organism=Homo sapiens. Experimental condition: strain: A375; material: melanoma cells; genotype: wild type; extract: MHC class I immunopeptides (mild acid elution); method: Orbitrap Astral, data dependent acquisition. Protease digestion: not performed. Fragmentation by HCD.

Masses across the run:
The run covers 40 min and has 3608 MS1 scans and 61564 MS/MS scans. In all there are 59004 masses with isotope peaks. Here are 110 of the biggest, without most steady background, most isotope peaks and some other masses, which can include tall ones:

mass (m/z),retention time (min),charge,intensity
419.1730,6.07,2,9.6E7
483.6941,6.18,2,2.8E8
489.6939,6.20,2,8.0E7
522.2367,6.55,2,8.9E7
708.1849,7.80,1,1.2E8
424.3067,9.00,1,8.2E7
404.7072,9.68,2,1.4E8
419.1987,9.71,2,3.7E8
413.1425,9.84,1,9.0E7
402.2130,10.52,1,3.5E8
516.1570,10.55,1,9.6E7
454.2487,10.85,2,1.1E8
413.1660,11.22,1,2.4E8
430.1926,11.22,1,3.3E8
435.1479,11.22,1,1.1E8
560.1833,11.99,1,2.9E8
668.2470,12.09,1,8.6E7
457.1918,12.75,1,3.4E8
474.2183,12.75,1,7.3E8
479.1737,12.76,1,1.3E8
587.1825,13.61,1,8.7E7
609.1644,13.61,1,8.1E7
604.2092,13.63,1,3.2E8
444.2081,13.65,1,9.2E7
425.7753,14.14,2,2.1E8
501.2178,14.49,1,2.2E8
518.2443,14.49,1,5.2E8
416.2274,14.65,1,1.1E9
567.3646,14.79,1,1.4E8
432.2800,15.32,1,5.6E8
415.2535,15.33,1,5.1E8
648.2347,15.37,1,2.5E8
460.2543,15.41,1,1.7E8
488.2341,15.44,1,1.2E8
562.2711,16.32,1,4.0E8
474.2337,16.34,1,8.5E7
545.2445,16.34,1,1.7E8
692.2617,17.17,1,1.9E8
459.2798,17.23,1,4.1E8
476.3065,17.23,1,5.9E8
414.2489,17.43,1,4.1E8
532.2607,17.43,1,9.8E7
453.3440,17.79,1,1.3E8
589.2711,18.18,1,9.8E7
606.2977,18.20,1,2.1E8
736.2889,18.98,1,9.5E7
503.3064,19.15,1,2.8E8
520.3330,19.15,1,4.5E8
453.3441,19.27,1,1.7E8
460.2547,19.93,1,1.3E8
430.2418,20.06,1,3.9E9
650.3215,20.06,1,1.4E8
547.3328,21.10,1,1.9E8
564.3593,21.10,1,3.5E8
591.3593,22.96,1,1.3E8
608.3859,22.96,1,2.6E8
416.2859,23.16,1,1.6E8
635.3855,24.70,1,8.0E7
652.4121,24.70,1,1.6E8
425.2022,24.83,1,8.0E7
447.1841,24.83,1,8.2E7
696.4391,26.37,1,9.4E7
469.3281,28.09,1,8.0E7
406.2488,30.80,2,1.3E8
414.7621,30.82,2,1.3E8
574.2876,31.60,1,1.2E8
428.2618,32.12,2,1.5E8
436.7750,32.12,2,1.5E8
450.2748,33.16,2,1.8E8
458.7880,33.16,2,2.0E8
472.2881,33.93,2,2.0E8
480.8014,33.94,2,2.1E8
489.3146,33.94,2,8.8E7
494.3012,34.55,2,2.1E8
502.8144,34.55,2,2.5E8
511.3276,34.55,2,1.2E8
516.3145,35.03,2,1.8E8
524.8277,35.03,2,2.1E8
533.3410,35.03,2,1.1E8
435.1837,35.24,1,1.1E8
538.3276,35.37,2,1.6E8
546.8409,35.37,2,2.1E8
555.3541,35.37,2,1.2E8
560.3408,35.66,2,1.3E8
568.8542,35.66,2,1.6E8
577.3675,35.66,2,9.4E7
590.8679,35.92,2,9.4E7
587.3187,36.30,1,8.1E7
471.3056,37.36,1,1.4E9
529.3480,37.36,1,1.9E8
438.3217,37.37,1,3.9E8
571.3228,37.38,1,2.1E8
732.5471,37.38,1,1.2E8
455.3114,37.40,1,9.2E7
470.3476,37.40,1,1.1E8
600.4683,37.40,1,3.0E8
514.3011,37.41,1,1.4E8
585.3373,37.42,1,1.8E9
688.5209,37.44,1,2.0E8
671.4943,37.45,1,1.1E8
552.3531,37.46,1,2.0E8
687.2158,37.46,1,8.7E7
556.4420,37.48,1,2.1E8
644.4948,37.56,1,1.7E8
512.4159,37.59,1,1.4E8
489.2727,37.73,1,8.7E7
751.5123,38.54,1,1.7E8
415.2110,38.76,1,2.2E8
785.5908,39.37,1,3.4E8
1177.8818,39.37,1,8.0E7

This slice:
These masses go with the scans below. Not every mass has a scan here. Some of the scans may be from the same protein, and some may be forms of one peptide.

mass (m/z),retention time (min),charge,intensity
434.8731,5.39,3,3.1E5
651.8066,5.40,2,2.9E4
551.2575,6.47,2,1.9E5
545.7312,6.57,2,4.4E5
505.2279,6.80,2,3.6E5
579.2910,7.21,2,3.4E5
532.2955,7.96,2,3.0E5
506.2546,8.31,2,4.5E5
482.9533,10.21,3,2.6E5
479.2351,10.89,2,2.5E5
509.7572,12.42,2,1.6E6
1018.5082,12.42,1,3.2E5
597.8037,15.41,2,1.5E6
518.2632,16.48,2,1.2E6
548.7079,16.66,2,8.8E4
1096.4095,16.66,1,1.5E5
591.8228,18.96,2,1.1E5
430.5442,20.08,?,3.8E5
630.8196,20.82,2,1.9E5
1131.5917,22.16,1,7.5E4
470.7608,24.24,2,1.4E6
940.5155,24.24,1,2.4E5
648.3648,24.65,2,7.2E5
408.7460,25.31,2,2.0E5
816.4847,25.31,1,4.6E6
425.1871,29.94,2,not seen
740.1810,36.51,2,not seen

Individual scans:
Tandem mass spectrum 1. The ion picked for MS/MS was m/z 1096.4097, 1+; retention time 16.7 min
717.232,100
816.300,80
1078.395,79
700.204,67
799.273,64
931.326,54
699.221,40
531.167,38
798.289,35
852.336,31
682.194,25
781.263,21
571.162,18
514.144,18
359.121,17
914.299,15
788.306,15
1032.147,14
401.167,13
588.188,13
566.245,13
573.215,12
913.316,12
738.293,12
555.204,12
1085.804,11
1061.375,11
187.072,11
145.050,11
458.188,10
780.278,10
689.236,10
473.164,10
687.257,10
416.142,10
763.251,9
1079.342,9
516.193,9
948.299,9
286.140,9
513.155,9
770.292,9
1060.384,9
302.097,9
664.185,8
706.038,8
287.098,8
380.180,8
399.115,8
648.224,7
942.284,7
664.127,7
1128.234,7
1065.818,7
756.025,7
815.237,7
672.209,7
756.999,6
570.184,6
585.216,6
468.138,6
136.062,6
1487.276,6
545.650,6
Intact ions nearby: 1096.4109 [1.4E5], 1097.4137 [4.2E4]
Assignments: 380.18 -> y3 | 566.25 -> y5 | 738.29 -> y7 | 852.34 -> y8 | 359.12 -> b3 | 416.14 -> b4 | 531.17 -> b5 | 588.19 -> b6 | 717.23 -> b7 | 816.30 -> b8 | 931.33 -> b9 | 513.16 -> b5-H2O | 514.14 -> b5-NH3 | 570.18 -> b6-H2O | 571.16 -> b6-NH3 | 699.22 -> b7-H2O | 700.20 -> b7-NH3 | 798.29 -> b8-H2O | 799.27 -> b8-NH3 | 913.32 -> b9-H2O | 914.30 -> b9-NH3 | 689.24 -> a7 | 788.31 -> a8 | 1078.40 -> precursor-H2O | 187.07 -> int(GE) | 286.14 -> int(GEV) | 287.10 -> int(NGD) | 302.10 -> int(DGE) | 401.17 -> int(DGEV)
Leading candidate: DENGDGEVDF (confident, 99%)
Protein: Protein S100-A1 (S100A1, P23297)

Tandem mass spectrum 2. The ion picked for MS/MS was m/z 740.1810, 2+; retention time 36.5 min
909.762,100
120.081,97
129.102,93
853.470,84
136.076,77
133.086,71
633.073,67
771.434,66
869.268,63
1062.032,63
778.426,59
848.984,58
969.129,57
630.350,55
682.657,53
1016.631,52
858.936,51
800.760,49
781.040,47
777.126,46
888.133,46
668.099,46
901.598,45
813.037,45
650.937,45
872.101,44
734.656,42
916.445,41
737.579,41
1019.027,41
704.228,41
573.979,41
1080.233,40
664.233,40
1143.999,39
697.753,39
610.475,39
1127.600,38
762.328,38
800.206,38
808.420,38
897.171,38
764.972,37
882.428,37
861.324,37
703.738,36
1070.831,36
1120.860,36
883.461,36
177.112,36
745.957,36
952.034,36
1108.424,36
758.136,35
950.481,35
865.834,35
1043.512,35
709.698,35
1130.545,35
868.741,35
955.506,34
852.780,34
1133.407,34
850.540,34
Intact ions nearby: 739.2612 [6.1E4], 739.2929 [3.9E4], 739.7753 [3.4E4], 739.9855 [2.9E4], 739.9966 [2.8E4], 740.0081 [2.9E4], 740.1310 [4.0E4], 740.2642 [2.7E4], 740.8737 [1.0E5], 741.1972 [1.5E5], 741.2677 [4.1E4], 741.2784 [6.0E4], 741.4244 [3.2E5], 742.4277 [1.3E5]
Assignments: no ion series assigned
Leading candidate: none found

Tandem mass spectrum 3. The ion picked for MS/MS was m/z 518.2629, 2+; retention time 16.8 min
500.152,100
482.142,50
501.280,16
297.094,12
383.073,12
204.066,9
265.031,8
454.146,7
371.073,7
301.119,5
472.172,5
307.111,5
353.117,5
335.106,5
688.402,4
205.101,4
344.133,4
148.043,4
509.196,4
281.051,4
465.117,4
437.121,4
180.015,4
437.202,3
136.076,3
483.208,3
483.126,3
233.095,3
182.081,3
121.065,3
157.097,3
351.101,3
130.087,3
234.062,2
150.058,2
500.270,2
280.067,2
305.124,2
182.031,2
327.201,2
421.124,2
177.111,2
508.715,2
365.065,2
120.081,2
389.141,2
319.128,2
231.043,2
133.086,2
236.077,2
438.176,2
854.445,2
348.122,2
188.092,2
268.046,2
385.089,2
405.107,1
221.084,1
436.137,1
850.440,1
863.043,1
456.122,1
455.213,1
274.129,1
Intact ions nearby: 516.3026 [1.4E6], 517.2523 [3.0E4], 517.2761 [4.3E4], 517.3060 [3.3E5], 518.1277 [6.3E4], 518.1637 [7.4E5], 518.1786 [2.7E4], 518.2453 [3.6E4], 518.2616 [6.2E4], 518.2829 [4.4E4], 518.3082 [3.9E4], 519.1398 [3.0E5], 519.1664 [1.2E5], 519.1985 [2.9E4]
Assignments: 182.08 -> y1 | 688.40 -> y6 | 233.10 -> b2 | 348.12 -> b3 | 854.45 -> b8 | 205.10 -> a2 | 136.08 -> imm(Y)
Leading candidate: TMDPKPLAY (leaning, 80%)
Protein: Lysosomal cholesterol signaling protein (GPR155, Q7Z3F1), if the peptide is right

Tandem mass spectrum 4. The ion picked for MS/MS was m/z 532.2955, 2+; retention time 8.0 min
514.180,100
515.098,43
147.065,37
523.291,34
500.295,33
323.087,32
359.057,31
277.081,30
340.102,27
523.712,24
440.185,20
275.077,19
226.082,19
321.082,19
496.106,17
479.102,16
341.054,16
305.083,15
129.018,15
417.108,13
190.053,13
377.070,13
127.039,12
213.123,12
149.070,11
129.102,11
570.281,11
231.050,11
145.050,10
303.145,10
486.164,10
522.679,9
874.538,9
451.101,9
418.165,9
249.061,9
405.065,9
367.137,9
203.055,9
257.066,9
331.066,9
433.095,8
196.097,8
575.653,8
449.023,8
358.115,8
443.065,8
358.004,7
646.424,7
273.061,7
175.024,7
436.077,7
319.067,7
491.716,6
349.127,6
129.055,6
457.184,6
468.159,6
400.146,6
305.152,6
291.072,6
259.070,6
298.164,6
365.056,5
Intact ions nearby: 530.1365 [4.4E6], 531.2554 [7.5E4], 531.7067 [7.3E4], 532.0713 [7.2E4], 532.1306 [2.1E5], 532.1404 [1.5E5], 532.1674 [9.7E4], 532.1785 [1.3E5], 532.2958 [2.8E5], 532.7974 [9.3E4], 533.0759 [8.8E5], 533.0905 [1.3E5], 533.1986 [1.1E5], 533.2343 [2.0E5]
Assignments: 646.42 -> y6 | 874.54 -> y8 | 190.05 -> b1 | 305.08 -> b2 | 418.17 -> b3 | 129.10 -> y1-H2O | 500.30 -> precursor-CH4SO^2 | 523.29 -> precursor-H2O^2
Leading candidate: (ac)-M(ox)DLSGVKKK (fairly confident, 90%)
Protein: RNA-binding protein with serine-rich domain 1 (RNPS1, Q15287)

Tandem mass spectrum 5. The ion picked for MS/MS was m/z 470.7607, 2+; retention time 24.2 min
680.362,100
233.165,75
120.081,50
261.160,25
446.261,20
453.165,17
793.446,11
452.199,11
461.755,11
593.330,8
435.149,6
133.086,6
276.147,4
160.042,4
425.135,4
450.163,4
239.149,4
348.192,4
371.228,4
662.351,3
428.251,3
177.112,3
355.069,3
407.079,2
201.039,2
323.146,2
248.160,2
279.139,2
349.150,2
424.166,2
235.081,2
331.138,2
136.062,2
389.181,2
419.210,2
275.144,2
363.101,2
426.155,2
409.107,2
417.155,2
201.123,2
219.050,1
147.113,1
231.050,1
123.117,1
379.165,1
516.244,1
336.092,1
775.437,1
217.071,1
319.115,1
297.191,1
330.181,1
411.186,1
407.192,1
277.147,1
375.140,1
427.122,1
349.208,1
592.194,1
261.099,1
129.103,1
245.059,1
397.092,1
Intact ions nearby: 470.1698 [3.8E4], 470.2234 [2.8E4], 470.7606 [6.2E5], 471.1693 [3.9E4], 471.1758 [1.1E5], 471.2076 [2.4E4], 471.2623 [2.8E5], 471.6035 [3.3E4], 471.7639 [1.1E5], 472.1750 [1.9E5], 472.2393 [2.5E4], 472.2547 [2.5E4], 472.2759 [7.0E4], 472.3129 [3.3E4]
Assignments: 147.11 -> y1 | 248.16 -> y2 | 349.21 -> y3 | 446.26 -> y4 | 593.33 -> y5 | 680.36 -> y6 | 793.45 -> y7 | 261.16 -> b2 | 348.19 -> b3 | 129.10 -> y1-H2O | 428.25 -> y4-H2O | 662.35 -> y6-H2O | 775.44 -> y7-H2O | 330.18 -> b3-H2O | 233.17 -> a2 | 461.76 -> precursor-H2O^2 | 201.12 -> int(LS) | 120.08 -> imm(F)
Leading candidate: FLSFPTTK (confident, 99%)
Protein: Hemoglobin subunit alpha (HBA, P01966, Bos taurus) (or a close relative), a common contaminant

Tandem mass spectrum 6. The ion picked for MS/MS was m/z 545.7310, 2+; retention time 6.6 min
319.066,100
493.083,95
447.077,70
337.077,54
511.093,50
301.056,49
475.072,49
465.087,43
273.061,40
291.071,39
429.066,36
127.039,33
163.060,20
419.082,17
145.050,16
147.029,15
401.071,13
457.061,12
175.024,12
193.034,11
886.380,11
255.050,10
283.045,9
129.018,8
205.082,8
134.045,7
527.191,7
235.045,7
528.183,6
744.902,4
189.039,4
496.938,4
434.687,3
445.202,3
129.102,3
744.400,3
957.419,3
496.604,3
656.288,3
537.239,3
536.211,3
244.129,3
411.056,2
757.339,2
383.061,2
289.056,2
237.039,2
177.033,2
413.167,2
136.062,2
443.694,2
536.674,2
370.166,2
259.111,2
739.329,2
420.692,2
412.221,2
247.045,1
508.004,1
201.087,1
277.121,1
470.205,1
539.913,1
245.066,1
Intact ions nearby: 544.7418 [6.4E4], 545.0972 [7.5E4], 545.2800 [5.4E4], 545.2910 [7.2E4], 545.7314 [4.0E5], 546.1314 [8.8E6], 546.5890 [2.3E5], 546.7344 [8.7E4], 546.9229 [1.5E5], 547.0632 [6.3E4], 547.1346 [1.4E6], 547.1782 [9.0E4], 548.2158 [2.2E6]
Assignments: 134.05 -> y1 | 205.08 -> y2 | 244.13 -> b2 | 412.22 -> b4 | 656.29 -> b6 | 757.34 -> b7 | 886.38 -> b8 | 443.69 -> b8^2 | 957.42 -> b9 | 739.33 -> b7-H2O | 370.17 -> b7-H2O^2 | 434.69 -> b8-H2O^2 | 470.21 -> b9-H2O^2
Leading candidate: KDPADETEAD (fairly confident, 90%)
Protein: Stathmin (STMN1, P16949)

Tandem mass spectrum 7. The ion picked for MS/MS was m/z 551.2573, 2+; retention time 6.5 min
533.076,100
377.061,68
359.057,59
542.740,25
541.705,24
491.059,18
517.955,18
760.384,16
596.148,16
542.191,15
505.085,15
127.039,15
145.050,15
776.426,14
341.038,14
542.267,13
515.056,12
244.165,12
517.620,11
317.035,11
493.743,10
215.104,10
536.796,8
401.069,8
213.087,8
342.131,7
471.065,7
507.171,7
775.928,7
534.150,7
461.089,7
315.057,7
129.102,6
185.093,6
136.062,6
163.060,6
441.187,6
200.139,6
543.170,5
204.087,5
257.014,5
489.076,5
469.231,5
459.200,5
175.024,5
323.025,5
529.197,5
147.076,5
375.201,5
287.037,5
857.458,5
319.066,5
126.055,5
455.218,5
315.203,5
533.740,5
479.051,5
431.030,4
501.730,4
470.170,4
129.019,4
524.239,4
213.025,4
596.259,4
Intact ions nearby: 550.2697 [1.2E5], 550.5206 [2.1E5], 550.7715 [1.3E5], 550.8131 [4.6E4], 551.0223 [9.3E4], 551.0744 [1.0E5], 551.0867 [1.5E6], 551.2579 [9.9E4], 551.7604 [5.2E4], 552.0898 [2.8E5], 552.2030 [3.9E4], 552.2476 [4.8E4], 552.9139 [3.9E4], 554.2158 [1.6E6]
Assignments: 244.17 -> y2 | 315.20 -> y3 | 760.38 -> y7 | 493.74 -> y9^2 | 213.09 -> b2 | 342.13 -> b3 | 129.10 -> y1-H2O | 185.09 -> a2 | 542.74 -> precursor-NH3^2
Leading candidate: DPESEQTAPK (fairly confident, 90%)
Protein: Rho GTPase-activating protein 31 (ARHGAP31, Q2M1Z3)

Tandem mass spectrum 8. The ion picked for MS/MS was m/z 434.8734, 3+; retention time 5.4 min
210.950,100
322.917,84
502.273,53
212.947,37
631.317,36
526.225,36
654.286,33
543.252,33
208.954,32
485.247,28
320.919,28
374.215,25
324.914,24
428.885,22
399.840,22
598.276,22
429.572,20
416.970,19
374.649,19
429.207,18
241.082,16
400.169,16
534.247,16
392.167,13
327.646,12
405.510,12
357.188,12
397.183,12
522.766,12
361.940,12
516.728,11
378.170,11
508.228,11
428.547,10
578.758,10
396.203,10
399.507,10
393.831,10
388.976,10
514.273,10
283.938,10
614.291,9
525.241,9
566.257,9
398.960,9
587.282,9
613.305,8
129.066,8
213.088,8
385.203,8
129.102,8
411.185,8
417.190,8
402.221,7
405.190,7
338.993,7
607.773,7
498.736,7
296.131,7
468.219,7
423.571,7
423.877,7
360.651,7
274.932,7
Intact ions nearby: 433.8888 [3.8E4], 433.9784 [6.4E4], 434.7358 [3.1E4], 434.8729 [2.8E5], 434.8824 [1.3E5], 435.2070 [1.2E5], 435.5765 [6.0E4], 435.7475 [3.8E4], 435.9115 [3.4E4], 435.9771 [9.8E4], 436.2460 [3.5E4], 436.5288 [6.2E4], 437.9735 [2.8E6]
Assignments: 374.22 -> y3 | 502.27 -> y4 | 631.32 -> y5 | 522.77 -> y8^2 | 587.28 -> y9^2 | 543.25 -> b8^2 | 357.19 -> y3-NH3 | 485.25 -> y4-NH3 | 613.31 -> y5-H2O | 614.29 -> y5-NH3 | 241.08 -> b2-H2O | 397.18 -> b3-H2O | 526.23 -> b4-H2O | 654.29 -> b5-H2O | 327.65 -> b5-H2O^2 | 392.17 -> b6-H2O^2 | 534.25 -> b8-H2O^2 | 598.28 -> b9-H2O^2
Leading candidate: EEREQEQRQA (confident, 99%)
Protein: Small ribosomal subunit protein mS26 (MRPS26, Q9BYN8)

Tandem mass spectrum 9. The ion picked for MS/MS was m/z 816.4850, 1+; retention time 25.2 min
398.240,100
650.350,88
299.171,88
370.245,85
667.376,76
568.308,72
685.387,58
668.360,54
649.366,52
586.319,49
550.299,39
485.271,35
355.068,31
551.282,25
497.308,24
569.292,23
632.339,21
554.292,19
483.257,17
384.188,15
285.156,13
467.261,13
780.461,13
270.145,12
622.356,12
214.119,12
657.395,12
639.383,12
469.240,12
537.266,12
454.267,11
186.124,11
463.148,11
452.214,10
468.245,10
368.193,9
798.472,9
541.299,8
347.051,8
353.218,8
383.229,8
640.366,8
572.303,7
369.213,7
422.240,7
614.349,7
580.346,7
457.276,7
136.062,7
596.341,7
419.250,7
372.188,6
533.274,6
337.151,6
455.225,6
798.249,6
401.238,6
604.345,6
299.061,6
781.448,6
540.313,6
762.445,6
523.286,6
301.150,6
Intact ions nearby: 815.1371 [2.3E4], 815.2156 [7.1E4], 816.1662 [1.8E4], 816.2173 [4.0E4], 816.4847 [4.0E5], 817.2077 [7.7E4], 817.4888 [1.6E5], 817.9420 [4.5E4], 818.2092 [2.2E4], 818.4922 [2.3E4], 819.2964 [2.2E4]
Assignments: 419.25 -> y4 | 299.17 -> b3 | 398.24 -> b4 | 485.27 -> b5 | 586.32 -> b6 | 685.39 -> b7 | 401.24 -> y4-H2O | 614.35 -> y6-H2O | 467.26 -> b5-H2O | 468.25 -> b5-NH3 | 568.31 -> b6-H2O | 569.29 -> b6-NH3 | 667.38 -> b7-H2O | 668.36 -> b7-NH3 | 370.25 -> a4 | 457.28 -> a5 | 657.40 -> a7 | 798.47 -> precursor-H2O | 186.12 -> int(NV-CO) | 214.12 -> int(NV) | 285.16 -> int(ANV) | 301.15 -> int(NVS) | 372.19 -> int(ANVS)
Leading candidate: LANVSTVL (confident, 98%)
Protein: Hemoglobin subunit alpha (HBA, P01966, Bos taurus) (or a close relative), a common contaminant

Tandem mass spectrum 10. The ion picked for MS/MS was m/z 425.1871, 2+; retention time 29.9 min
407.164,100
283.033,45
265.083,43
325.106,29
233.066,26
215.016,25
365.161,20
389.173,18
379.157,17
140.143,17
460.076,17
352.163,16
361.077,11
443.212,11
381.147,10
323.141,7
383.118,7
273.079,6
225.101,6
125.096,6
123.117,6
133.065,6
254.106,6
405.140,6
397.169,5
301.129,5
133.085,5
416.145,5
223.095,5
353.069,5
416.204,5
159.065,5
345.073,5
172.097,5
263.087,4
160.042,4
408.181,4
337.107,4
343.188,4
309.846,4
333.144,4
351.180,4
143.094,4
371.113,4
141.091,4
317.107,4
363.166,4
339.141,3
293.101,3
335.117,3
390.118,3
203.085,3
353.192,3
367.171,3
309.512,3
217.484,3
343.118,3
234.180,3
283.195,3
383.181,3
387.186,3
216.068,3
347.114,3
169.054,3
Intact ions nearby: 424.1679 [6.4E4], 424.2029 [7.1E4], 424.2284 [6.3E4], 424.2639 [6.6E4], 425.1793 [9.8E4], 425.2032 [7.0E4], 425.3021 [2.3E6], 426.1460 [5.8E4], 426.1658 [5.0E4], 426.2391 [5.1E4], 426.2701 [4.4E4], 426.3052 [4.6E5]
Assignments: no ion series assigned
Leading candidate: unknown

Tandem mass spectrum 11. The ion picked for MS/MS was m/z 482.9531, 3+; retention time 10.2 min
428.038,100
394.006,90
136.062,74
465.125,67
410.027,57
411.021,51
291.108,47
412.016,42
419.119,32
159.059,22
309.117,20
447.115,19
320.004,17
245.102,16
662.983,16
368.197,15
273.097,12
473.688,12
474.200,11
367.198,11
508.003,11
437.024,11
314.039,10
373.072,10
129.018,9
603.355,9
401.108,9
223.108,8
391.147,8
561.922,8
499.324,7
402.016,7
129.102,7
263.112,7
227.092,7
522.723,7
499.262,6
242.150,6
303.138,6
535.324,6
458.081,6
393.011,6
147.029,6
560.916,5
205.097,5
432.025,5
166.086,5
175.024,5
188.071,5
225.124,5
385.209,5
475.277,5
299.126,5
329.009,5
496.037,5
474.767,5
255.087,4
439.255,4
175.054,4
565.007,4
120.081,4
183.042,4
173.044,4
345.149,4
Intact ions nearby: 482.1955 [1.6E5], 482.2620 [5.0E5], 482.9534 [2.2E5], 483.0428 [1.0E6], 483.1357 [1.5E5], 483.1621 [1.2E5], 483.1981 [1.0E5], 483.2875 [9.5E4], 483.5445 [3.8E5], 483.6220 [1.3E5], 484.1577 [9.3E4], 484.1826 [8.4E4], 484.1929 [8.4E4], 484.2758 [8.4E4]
Assignments: no ion series assigned
Leading candidate: not identified

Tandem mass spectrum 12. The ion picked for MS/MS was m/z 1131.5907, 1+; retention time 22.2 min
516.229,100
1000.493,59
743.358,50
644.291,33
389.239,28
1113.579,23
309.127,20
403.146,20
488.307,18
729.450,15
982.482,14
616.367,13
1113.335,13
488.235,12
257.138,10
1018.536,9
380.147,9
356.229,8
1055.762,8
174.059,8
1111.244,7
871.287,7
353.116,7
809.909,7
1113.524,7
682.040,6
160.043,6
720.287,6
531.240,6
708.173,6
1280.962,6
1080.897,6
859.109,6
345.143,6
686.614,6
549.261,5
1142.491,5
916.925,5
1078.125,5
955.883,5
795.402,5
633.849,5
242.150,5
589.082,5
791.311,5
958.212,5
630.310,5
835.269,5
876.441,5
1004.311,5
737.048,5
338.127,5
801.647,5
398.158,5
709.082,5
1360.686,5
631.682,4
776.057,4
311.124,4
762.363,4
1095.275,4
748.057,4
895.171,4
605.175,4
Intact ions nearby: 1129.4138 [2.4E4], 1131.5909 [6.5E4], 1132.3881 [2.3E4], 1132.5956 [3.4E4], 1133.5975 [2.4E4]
Assignments: 389.24 -> y3 | 488.31 -> y4 | 616.37 -> y5 | 729.45 -> y6 | 1018.54 -> y9 | 403.15 -> b4 | 516.23 -> b5 | 644.29 -> b6 | 743.36 -> b7 | 1000.49 -> b9 | 982.48 -> b9-H2O | 488.24 -> a5 | 1113.58 -> precursor-H2O | 242.15 -> int(IQ) | 356.23 -> int(QVK)
Leading candidate: (ac)-ASSDIQVKEL (confident, 99%)
Protein: Stathmin (STMN1, P16949)

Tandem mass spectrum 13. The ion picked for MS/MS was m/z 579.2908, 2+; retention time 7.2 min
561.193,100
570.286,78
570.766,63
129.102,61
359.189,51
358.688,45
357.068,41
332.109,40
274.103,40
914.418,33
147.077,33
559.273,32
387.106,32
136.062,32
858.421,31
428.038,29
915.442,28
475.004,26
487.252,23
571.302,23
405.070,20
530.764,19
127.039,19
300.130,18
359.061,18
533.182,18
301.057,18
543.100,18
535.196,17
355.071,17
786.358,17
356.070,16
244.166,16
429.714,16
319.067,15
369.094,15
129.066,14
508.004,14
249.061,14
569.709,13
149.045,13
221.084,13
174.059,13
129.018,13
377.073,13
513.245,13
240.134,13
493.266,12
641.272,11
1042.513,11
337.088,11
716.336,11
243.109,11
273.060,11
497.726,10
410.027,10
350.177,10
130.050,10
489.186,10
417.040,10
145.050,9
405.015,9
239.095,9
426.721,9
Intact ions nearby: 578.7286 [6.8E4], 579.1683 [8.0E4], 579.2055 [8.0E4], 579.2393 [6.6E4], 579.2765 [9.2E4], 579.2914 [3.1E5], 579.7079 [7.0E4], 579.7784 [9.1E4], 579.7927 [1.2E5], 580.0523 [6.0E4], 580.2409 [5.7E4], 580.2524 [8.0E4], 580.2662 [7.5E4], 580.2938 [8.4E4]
Assignments: 244.17 -> y2 | 174.06 -> b1 | 786.36 -> b6 | 914.42 -> b7 | 1042.51 -> b8 | 641.27 -> b5-NH3 | 513.25 -> b8-NH3^2 | 570.29 -> precursor-H2O^2
Leading candidate: (ac)-MNNQKQQKP (fairly confident, 90%)
Protein: eIF5-mimic protein 2 (BZW1, Q7L1Q6)

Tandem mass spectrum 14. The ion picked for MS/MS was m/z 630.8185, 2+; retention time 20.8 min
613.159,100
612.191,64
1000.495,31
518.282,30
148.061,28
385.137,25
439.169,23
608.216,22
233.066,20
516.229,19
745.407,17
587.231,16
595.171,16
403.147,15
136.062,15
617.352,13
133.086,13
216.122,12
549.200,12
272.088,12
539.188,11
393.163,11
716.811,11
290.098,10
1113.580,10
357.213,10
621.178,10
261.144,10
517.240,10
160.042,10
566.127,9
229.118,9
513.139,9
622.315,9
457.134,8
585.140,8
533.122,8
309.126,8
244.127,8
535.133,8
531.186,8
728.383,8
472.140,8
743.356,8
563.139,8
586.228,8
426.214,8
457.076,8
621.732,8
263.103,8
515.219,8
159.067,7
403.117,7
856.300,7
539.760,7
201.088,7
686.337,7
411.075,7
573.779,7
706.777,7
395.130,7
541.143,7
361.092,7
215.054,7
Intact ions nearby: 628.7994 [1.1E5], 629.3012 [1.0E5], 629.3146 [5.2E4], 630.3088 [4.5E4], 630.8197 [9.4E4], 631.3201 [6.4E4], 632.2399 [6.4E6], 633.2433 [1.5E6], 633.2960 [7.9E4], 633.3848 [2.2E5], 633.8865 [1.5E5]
Compared with scan 12, this peptide measures about 129.04 Da heavier. Recurring here: scan 12's b4, b5, b7 and b9. Shifted by that mass: that scan's y3 to 518.28 (y4 here), y4 to 617.35 (y5 here), y5 to 745.41 (y6 here).
Assignments: 148.06 -> y1 | 261.14 -> y2 | 518.28 -> y4 | 617.35 -> y5 | 745.41 -> y6 | 201.09 -> b2 | 403.15 -> b4 | 516.23 -> b5 | 743.36 -> b7 | 1000.50 -> b9 | 1113.58 -> b10 | 728.38 -> y6-NH3 | 385.14 -> b4-H2O | 272.09 -> int(SSD-H2O) | 290.10 -> int(SSD) | 357.21 -> int(VKE)
Leading candidate: (ac)-ASSDIQVKELE (confident, 99%)
Protein: Stathmin (STMN1, P16949)

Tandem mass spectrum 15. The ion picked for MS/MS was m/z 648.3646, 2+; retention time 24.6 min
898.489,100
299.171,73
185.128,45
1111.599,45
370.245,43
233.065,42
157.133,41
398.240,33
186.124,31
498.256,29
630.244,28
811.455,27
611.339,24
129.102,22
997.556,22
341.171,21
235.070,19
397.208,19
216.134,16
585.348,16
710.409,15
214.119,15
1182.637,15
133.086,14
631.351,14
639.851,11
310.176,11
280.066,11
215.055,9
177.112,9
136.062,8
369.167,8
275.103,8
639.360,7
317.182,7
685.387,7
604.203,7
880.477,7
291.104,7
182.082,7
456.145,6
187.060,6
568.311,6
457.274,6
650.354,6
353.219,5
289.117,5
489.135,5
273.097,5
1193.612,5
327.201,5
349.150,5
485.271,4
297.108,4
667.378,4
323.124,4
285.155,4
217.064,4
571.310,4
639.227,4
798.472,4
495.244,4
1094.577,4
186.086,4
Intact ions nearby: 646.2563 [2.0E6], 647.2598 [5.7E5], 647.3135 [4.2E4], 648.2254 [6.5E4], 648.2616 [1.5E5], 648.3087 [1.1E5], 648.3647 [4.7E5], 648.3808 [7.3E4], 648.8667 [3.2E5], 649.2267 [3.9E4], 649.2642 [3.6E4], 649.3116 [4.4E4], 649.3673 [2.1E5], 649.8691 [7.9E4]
Relative to scan 9, this peptide measures about 479.24 Da heavier. Shared peaks include scan 9's b3, b4, b5 and b7. Shifted by that mass: that scan's y4 to 898.49 (y8 here).
Assignments: 182.08 -> y1 | 310.18 -> y2 | 397.21 -> y3 | 498.26 -> y4 | 611.34 -> y5 | 710.41 -> y6 | 811.46 -> y7 | 898.49 -> y8 | 997.56 -> y9 | 1111.60 -> y10 | 1182.64 -> y11 | 185.13 -> b2 | 299.17 -> b3 | 398.24 -> b4 | 485.27 -> b5 | 685.39 -> b7 | 798.47 -> b8 | 880.48 -> y8-H2O | 1094.58 -> y10-NH3 | 568.31 -> b6-H2O | 667.38 -> b7-H2O | 157.13 -> a2 | 370.25 -> a4 | 457.27 -> a5 | 639.36 -> precursor-H2O^2 | 639.85 -> precursor-NH3^2 | 186.09 -> int(AN) | 186.12 -> int(NV-CO) | 214.12 -> int(NV) | 216.13 -> int(SK) | 285.16 -> int(ANV) | 317.18 -> int(TSK)
Leading candidate: LANVSTVLTSKY (confident, 99%)
Protein: Hemoglobin subunit alpha (HBA, P01966, Bos taurus) (or a close relative), a common contaminant

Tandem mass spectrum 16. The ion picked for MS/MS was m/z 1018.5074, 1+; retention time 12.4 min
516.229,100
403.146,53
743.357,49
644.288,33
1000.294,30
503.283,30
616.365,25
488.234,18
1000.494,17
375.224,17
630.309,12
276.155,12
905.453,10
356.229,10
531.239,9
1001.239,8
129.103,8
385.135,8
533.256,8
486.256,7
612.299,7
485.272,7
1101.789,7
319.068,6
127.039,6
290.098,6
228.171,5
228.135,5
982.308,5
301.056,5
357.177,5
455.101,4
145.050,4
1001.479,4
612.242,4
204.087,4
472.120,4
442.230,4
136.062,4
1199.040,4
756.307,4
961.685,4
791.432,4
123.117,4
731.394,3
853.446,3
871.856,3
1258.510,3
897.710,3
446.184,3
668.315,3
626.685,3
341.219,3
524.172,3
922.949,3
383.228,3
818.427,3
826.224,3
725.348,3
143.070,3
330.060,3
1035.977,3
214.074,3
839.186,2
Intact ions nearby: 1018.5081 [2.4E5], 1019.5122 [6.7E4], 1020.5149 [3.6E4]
Relative to scan 12, the neutral mass is about 113.08 Da lighter. The peaks in common include scan 12's b4, b5, b6 and b7. Shifted by that mass: that scan's y3 to 276.16 (y2 here), y4 to 375.22 (y3 here), y5 to 503.28 (y4 here), y6 to 616.37 (y5 here), y9 to 905.45 (y8 here).
Assignments: 276.16 -> y2 | 375.22 -> y3 | 503.28 -> y4 | 616.37 -> y5 | 731.39 -> y6 | 818.43 -> y7 | 905.45 -> y8 | 403.15 -> b4 | 516.23 -> b5 | 644.29 -> b6 | 743.36 -> b7 | 485.27 -> y4-H2O | 486.26 -> y4-NH3 | 385.14 -> b4-H2O | 725.35 -> b7-H2O | 853.45 -> b8-H2O | 488.23 -> a5 | 1000.49 -> precursor-H2O | 1001.48 -> precursor-NH3 | 228.14 -> int(QV) | 228.17 -> int(VK) | 290.10 -> int(SSD) | 341.22 -> int(IQV) | 356.23 -> int(QVK) | 357.18 -> int(DIQ)
Leading candidate: (ac)-ASSDIQVKE (confident, 99%)
Protein: Stathmin (STMN1, P16949)

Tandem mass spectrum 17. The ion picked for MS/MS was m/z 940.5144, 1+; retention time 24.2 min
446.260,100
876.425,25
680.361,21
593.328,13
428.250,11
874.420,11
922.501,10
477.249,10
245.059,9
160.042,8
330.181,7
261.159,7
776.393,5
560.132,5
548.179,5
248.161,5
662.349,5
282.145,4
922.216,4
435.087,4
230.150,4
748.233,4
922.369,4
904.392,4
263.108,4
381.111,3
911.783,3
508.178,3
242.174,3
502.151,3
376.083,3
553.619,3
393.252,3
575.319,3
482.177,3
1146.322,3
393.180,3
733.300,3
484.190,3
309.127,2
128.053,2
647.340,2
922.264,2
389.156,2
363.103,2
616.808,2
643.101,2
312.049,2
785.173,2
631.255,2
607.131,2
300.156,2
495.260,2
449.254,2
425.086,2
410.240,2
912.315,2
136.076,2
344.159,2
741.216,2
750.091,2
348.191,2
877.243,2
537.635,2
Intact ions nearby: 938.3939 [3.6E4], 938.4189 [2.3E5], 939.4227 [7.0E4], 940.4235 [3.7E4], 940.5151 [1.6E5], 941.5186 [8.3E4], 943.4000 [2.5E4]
Same neutral mass as scan 5, in a different charge state and at about the same time. The peaks in common include scan 5's b2, b3, y2, y4, y5 and y6.
Assignments: 248.16 -> y2 | 446.26 -> y4 | 593.33 -> y5 | 680.36 -> y6 | 261.16 -> b2 | 348.19 -> b3 | 495.26 -> b4 | 230.15 -> y2-H2O | 428.25 -> y4-H2O | 575.32 -> y5-H2O | 662.35 -> y6-H2O | 477.25 -> b4-H2O | 776.39 -> b7-H2O | 922.50 -> precursor-H2O | 282.15 -> int(PTT-H2O) | 300.16 -> int(PTT)
Leading candidate: FLSFPTTK (confident, 98%)
Protein: Hemoglobin subunit alpha (HBA, P01966, Bos taurus) (or a close relative), a common contaminant

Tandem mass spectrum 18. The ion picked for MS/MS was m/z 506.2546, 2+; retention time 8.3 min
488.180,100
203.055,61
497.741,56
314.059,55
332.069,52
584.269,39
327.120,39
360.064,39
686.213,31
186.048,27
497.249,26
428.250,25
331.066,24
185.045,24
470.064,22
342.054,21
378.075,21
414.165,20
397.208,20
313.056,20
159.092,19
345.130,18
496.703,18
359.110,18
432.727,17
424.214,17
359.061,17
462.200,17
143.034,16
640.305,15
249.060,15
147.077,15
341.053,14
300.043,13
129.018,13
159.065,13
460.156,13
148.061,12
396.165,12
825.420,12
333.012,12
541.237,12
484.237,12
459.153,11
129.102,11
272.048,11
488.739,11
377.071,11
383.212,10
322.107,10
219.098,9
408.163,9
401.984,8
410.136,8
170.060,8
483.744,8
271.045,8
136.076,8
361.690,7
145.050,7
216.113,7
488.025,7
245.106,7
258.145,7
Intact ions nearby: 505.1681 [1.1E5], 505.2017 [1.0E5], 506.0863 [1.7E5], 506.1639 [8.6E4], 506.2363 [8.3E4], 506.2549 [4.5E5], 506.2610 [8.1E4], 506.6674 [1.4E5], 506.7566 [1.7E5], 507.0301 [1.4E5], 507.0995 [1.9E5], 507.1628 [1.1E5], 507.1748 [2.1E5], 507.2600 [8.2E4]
Assignments: 148.06 -> y1 | 219.10 -> y2 | 541.24 -> y6 | 640.31 -> y7 | 825.42 -> y9 | 361.69 -> b7^2 | 397.21 -> b8^2 | 432.73 -> b9^2 | 424.21 -> b9-NH3^2 | 216.11 -> a2 | 497.25 -> precursor-H2O^2 | 497.74 -> precursor-NH3^2 | 159.09 -> imm(W)
Leading candidate: WGKVGGHAAE (confident, 99%)
Protein: Hemoglobin subunit alpha (HBA, P01966, Bos taurus) (or a close relative), a common contaminant

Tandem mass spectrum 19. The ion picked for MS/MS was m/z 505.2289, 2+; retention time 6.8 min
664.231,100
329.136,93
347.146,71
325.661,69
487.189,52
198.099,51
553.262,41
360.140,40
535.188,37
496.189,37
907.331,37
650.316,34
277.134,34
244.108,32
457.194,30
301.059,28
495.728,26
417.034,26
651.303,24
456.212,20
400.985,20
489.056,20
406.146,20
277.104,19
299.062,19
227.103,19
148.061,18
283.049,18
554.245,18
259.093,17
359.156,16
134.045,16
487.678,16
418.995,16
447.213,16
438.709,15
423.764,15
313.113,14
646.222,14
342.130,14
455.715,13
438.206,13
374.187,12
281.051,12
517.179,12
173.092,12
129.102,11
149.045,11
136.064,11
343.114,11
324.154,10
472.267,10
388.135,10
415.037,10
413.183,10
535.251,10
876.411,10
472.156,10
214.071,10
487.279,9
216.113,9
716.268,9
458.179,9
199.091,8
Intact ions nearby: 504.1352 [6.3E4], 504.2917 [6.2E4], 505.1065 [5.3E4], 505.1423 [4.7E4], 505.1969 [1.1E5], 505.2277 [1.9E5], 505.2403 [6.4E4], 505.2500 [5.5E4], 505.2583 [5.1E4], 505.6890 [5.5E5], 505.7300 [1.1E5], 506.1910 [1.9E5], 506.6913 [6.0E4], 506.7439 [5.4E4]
Assignments: 134.05 -> y1 | 360.14 -> y3 | 457.19 -> y4 | 554.25 -> y5 | 651.30 -> y6 | 359.16 -> b3 | 456.21 -> b4 | 553.26 -> b5 | 277.13 -> b5^2 | 650.32 -> b6 | 325.66 -> b6^2 | 374.19 -> b7^2 | 876.41 -> b8 | 438.71 -> b8^2 | 227.10 -> b2-NH3 | 342.13 -> b3-NH3 | 535.25 -> b5-H2O | 324.15 -> int(PPE)
Leading candidate: KDDPPPPED (confident, 99%)
Protein: S-phase kinase-associated protein 1 (SKP1, P63208)

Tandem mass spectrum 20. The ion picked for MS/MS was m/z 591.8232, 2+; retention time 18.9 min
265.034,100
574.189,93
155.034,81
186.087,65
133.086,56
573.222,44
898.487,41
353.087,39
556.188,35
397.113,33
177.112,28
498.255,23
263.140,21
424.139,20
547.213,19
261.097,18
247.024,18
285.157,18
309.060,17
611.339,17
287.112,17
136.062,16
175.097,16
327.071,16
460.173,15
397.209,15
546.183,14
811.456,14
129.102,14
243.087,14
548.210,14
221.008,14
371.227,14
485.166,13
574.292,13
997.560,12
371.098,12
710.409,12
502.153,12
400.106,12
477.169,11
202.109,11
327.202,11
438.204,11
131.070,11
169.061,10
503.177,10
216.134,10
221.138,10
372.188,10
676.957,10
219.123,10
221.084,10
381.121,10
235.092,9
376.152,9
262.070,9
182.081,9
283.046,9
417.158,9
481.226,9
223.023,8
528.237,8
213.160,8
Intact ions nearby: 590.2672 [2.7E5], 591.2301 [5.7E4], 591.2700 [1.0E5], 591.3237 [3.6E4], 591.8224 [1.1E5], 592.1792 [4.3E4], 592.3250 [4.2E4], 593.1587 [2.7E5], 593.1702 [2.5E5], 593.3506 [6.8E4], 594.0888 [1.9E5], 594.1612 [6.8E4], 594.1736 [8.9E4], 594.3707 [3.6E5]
Relative to scan 15, this peptide measures about 113.08 Da lighter. The peaks in common include scan 15's y1, y3, y4, y5, y6, y7, y8 and y9. Moved by the same mass: that scan's b3 to 186.09 (b2 here), b4 to 285.16 (b3 here), b5 to 372.19 (b4 here).
Assignments: 182.08 -> y1 | 397.21 -> y3 | 498.26 -> y4 | 611.34 -> y5 | 710.41 -> y6 | 811.46 -> y7 | 898.49 -> y8 | 997.56 -> y9 | 186.09 -> b2 | 285.16 -> b3 | 372.19 -> b4 | 481.23 -> y4-NH3 | 169.06 -> b2-NH3
Leading candidate: ANVSTVLTSKY (confident, 99%)
Protein: Hemoglobin subunit alpha (HBA, P01966, Bos taurus) (or a close relative), a common contaminant

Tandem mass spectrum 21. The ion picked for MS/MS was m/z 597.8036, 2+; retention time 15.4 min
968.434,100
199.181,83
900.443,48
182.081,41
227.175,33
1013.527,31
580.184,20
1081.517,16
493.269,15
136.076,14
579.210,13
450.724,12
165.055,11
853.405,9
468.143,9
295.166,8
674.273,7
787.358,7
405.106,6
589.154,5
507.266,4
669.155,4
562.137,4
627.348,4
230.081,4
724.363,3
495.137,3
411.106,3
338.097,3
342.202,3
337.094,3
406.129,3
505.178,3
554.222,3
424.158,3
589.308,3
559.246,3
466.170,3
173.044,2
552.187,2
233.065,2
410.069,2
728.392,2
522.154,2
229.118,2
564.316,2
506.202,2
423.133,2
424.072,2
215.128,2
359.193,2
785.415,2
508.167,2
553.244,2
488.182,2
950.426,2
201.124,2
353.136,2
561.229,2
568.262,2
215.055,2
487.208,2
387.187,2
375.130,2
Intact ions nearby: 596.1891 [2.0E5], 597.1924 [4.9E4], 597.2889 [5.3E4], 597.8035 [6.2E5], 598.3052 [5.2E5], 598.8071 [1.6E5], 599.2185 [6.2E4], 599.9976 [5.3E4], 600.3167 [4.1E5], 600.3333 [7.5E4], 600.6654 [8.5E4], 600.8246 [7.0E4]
Assignments: 182.08 -> y1 | 295.17 -> y2 | 568.26 -> y5 | 724.36 -> y6 | 853.41 -> y7 | 968.43 -> y8 | 1081.52 -> y9 | 227.18 -> b2 | 342.20 -> b3 | 627.35 -> b5 | 728.39 -> b6 | 785.42 -> b7 | 900.44 -> b8 | 450.72 -> b8^2 | 1013.53 -> b9 | 507.27 -> b9^2 | 950.43 -> y8-H2O | 199.18 -> a2 | 201.12 -> int(ID-CO) | 229.12 -> int(ID) | 387.19 -> int(TGDI) | 136.08 -> imm(Y)
Leading candidate: IIDERTGDIY (confident, 99%)
Protein: Cadherin-19 (CDH19, Q9H159)

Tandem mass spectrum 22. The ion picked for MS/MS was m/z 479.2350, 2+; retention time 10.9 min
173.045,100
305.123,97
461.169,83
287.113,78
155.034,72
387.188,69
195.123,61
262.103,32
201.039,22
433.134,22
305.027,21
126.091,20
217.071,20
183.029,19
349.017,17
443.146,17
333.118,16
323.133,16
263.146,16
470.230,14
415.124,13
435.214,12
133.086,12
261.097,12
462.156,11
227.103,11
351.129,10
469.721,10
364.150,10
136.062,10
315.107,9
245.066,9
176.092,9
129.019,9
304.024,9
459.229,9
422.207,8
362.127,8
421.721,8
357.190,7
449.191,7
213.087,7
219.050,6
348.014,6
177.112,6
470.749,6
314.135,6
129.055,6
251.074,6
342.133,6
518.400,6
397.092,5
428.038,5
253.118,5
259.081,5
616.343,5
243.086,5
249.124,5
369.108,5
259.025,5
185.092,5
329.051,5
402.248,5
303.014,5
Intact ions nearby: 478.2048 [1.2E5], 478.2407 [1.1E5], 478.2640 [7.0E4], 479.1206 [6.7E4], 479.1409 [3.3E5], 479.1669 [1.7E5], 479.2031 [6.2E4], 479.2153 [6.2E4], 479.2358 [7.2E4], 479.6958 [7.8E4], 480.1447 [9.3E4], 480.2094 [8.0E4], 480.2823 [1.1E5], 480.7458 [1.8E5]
Assignments: 402.25 -> y3 | 616.34 -> y5 | 421.72 -> y7^2 | 213.09 -> b2 | 342.13 -> b3 | 185.09 -> a2 | 314.14 -> a3 | 470.23 -> precursor-H2O^2
Leading candidate: DPEDVIRN (fairly confident, 85%)
Protein: Myosin regulatory light polypeptide 9 (MYL9, P24844) (or a close relative)

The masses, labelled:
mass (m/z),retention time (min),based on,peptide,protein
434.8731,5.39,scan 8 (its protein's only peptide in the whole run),EEREQEQRQA,MRPS26 (rests on one peptide)
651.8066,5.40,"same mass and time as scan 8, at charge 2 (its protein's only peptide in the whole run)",EEREQEQRQA,MRPS26 (rests on one peptide)
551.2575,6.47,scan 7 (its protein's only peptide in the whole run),DPESEQTAPK,ARHGAP31 (rests on one peptide)
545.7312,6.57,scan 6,KDPADETEAD,STMN1
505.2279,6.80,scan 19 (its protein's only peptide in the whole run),KDDPPPPED,SKP1 (rests on one peptide)
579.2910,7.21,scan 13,(ac)-MNNQKQQKP,BZW1
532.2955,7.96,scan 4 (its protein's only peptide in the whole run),(ac)-M(ox)DLSGVKKK,RNPS1 (rests on one peptide)
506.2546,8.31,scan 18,WGKVGGHAAE,"HBA of Bos taurus (or a close relative), a contaminant"
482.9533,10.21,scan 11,no label,-
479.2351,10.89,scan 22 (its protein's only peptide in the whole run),DPEDVIRN,MYL9 (or a close relative) (rests on one peptide)
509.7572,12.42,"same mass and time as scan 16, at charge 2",(ac)-ASSDIQVKE,STMN1
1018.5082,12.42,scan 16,(ac)-ASSDIQVKE,STMN1
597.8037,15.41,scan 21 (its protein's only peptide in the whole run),IIDERTGDIY,CDH19 (rests on one peptide)
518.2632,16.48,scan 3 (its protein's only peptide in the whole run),TMDPKPLAY (uncertain),"GPR155, if the peptide is right (rests on one peptide)"
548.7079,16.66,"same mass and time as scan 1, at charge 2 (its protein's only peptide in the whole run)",DENGDGEVDF,S100A1 (rests on one peptide)
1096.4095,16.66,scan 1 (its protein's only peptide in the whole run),DENGDGEVDF,S100A1 (rests on one peptide)
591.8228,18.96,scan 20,ANVSTVLTSKY,"HBA of Bos taurus (or a close relative), a contaminant"
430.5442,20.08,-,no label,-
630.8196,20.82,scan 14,(ac)-ASSDIQVKELE,STMN1
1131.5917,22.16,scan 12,(ac)-ASSDIQVKEL,STMN1
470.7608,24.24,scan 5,FLSFPTTK,"HBA of Bos taurus (or a close relative), a contaminant"
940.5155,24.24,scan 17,FLSFPTTK,"HBA of Bos taurus (or a close relative), a contaminant"
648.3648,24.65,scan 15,LANVSTVLTSKY,"HBA of Bos taurus (or a close relative), a contaminant"
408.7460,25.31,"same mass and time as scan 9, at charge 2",LANVSTVL,"HBA of Bos taurus (or a close relative), a contaminant"
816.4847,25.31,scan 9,LANVSTVL,"HBA of Bos taurus (or a close relative), a contaminant"
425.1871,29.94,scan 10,no label,-
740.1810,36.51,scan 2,no label,-

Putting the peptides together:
- Scans 5, 9, 15, 17, 18 and 20: 5 peptides of Hemoglobin subunit alpha (HBA, P01966, Bos taurus), a common contaminant. These scans cover residues 15-24, 34-41 and 130-141 of its 142 residues.
- Scans 6, 12, 14 and 16: 4 peptides of Stathmin (STMN1, P16949). These scans cover residues 2-12 and 140-149 of its 149 residues.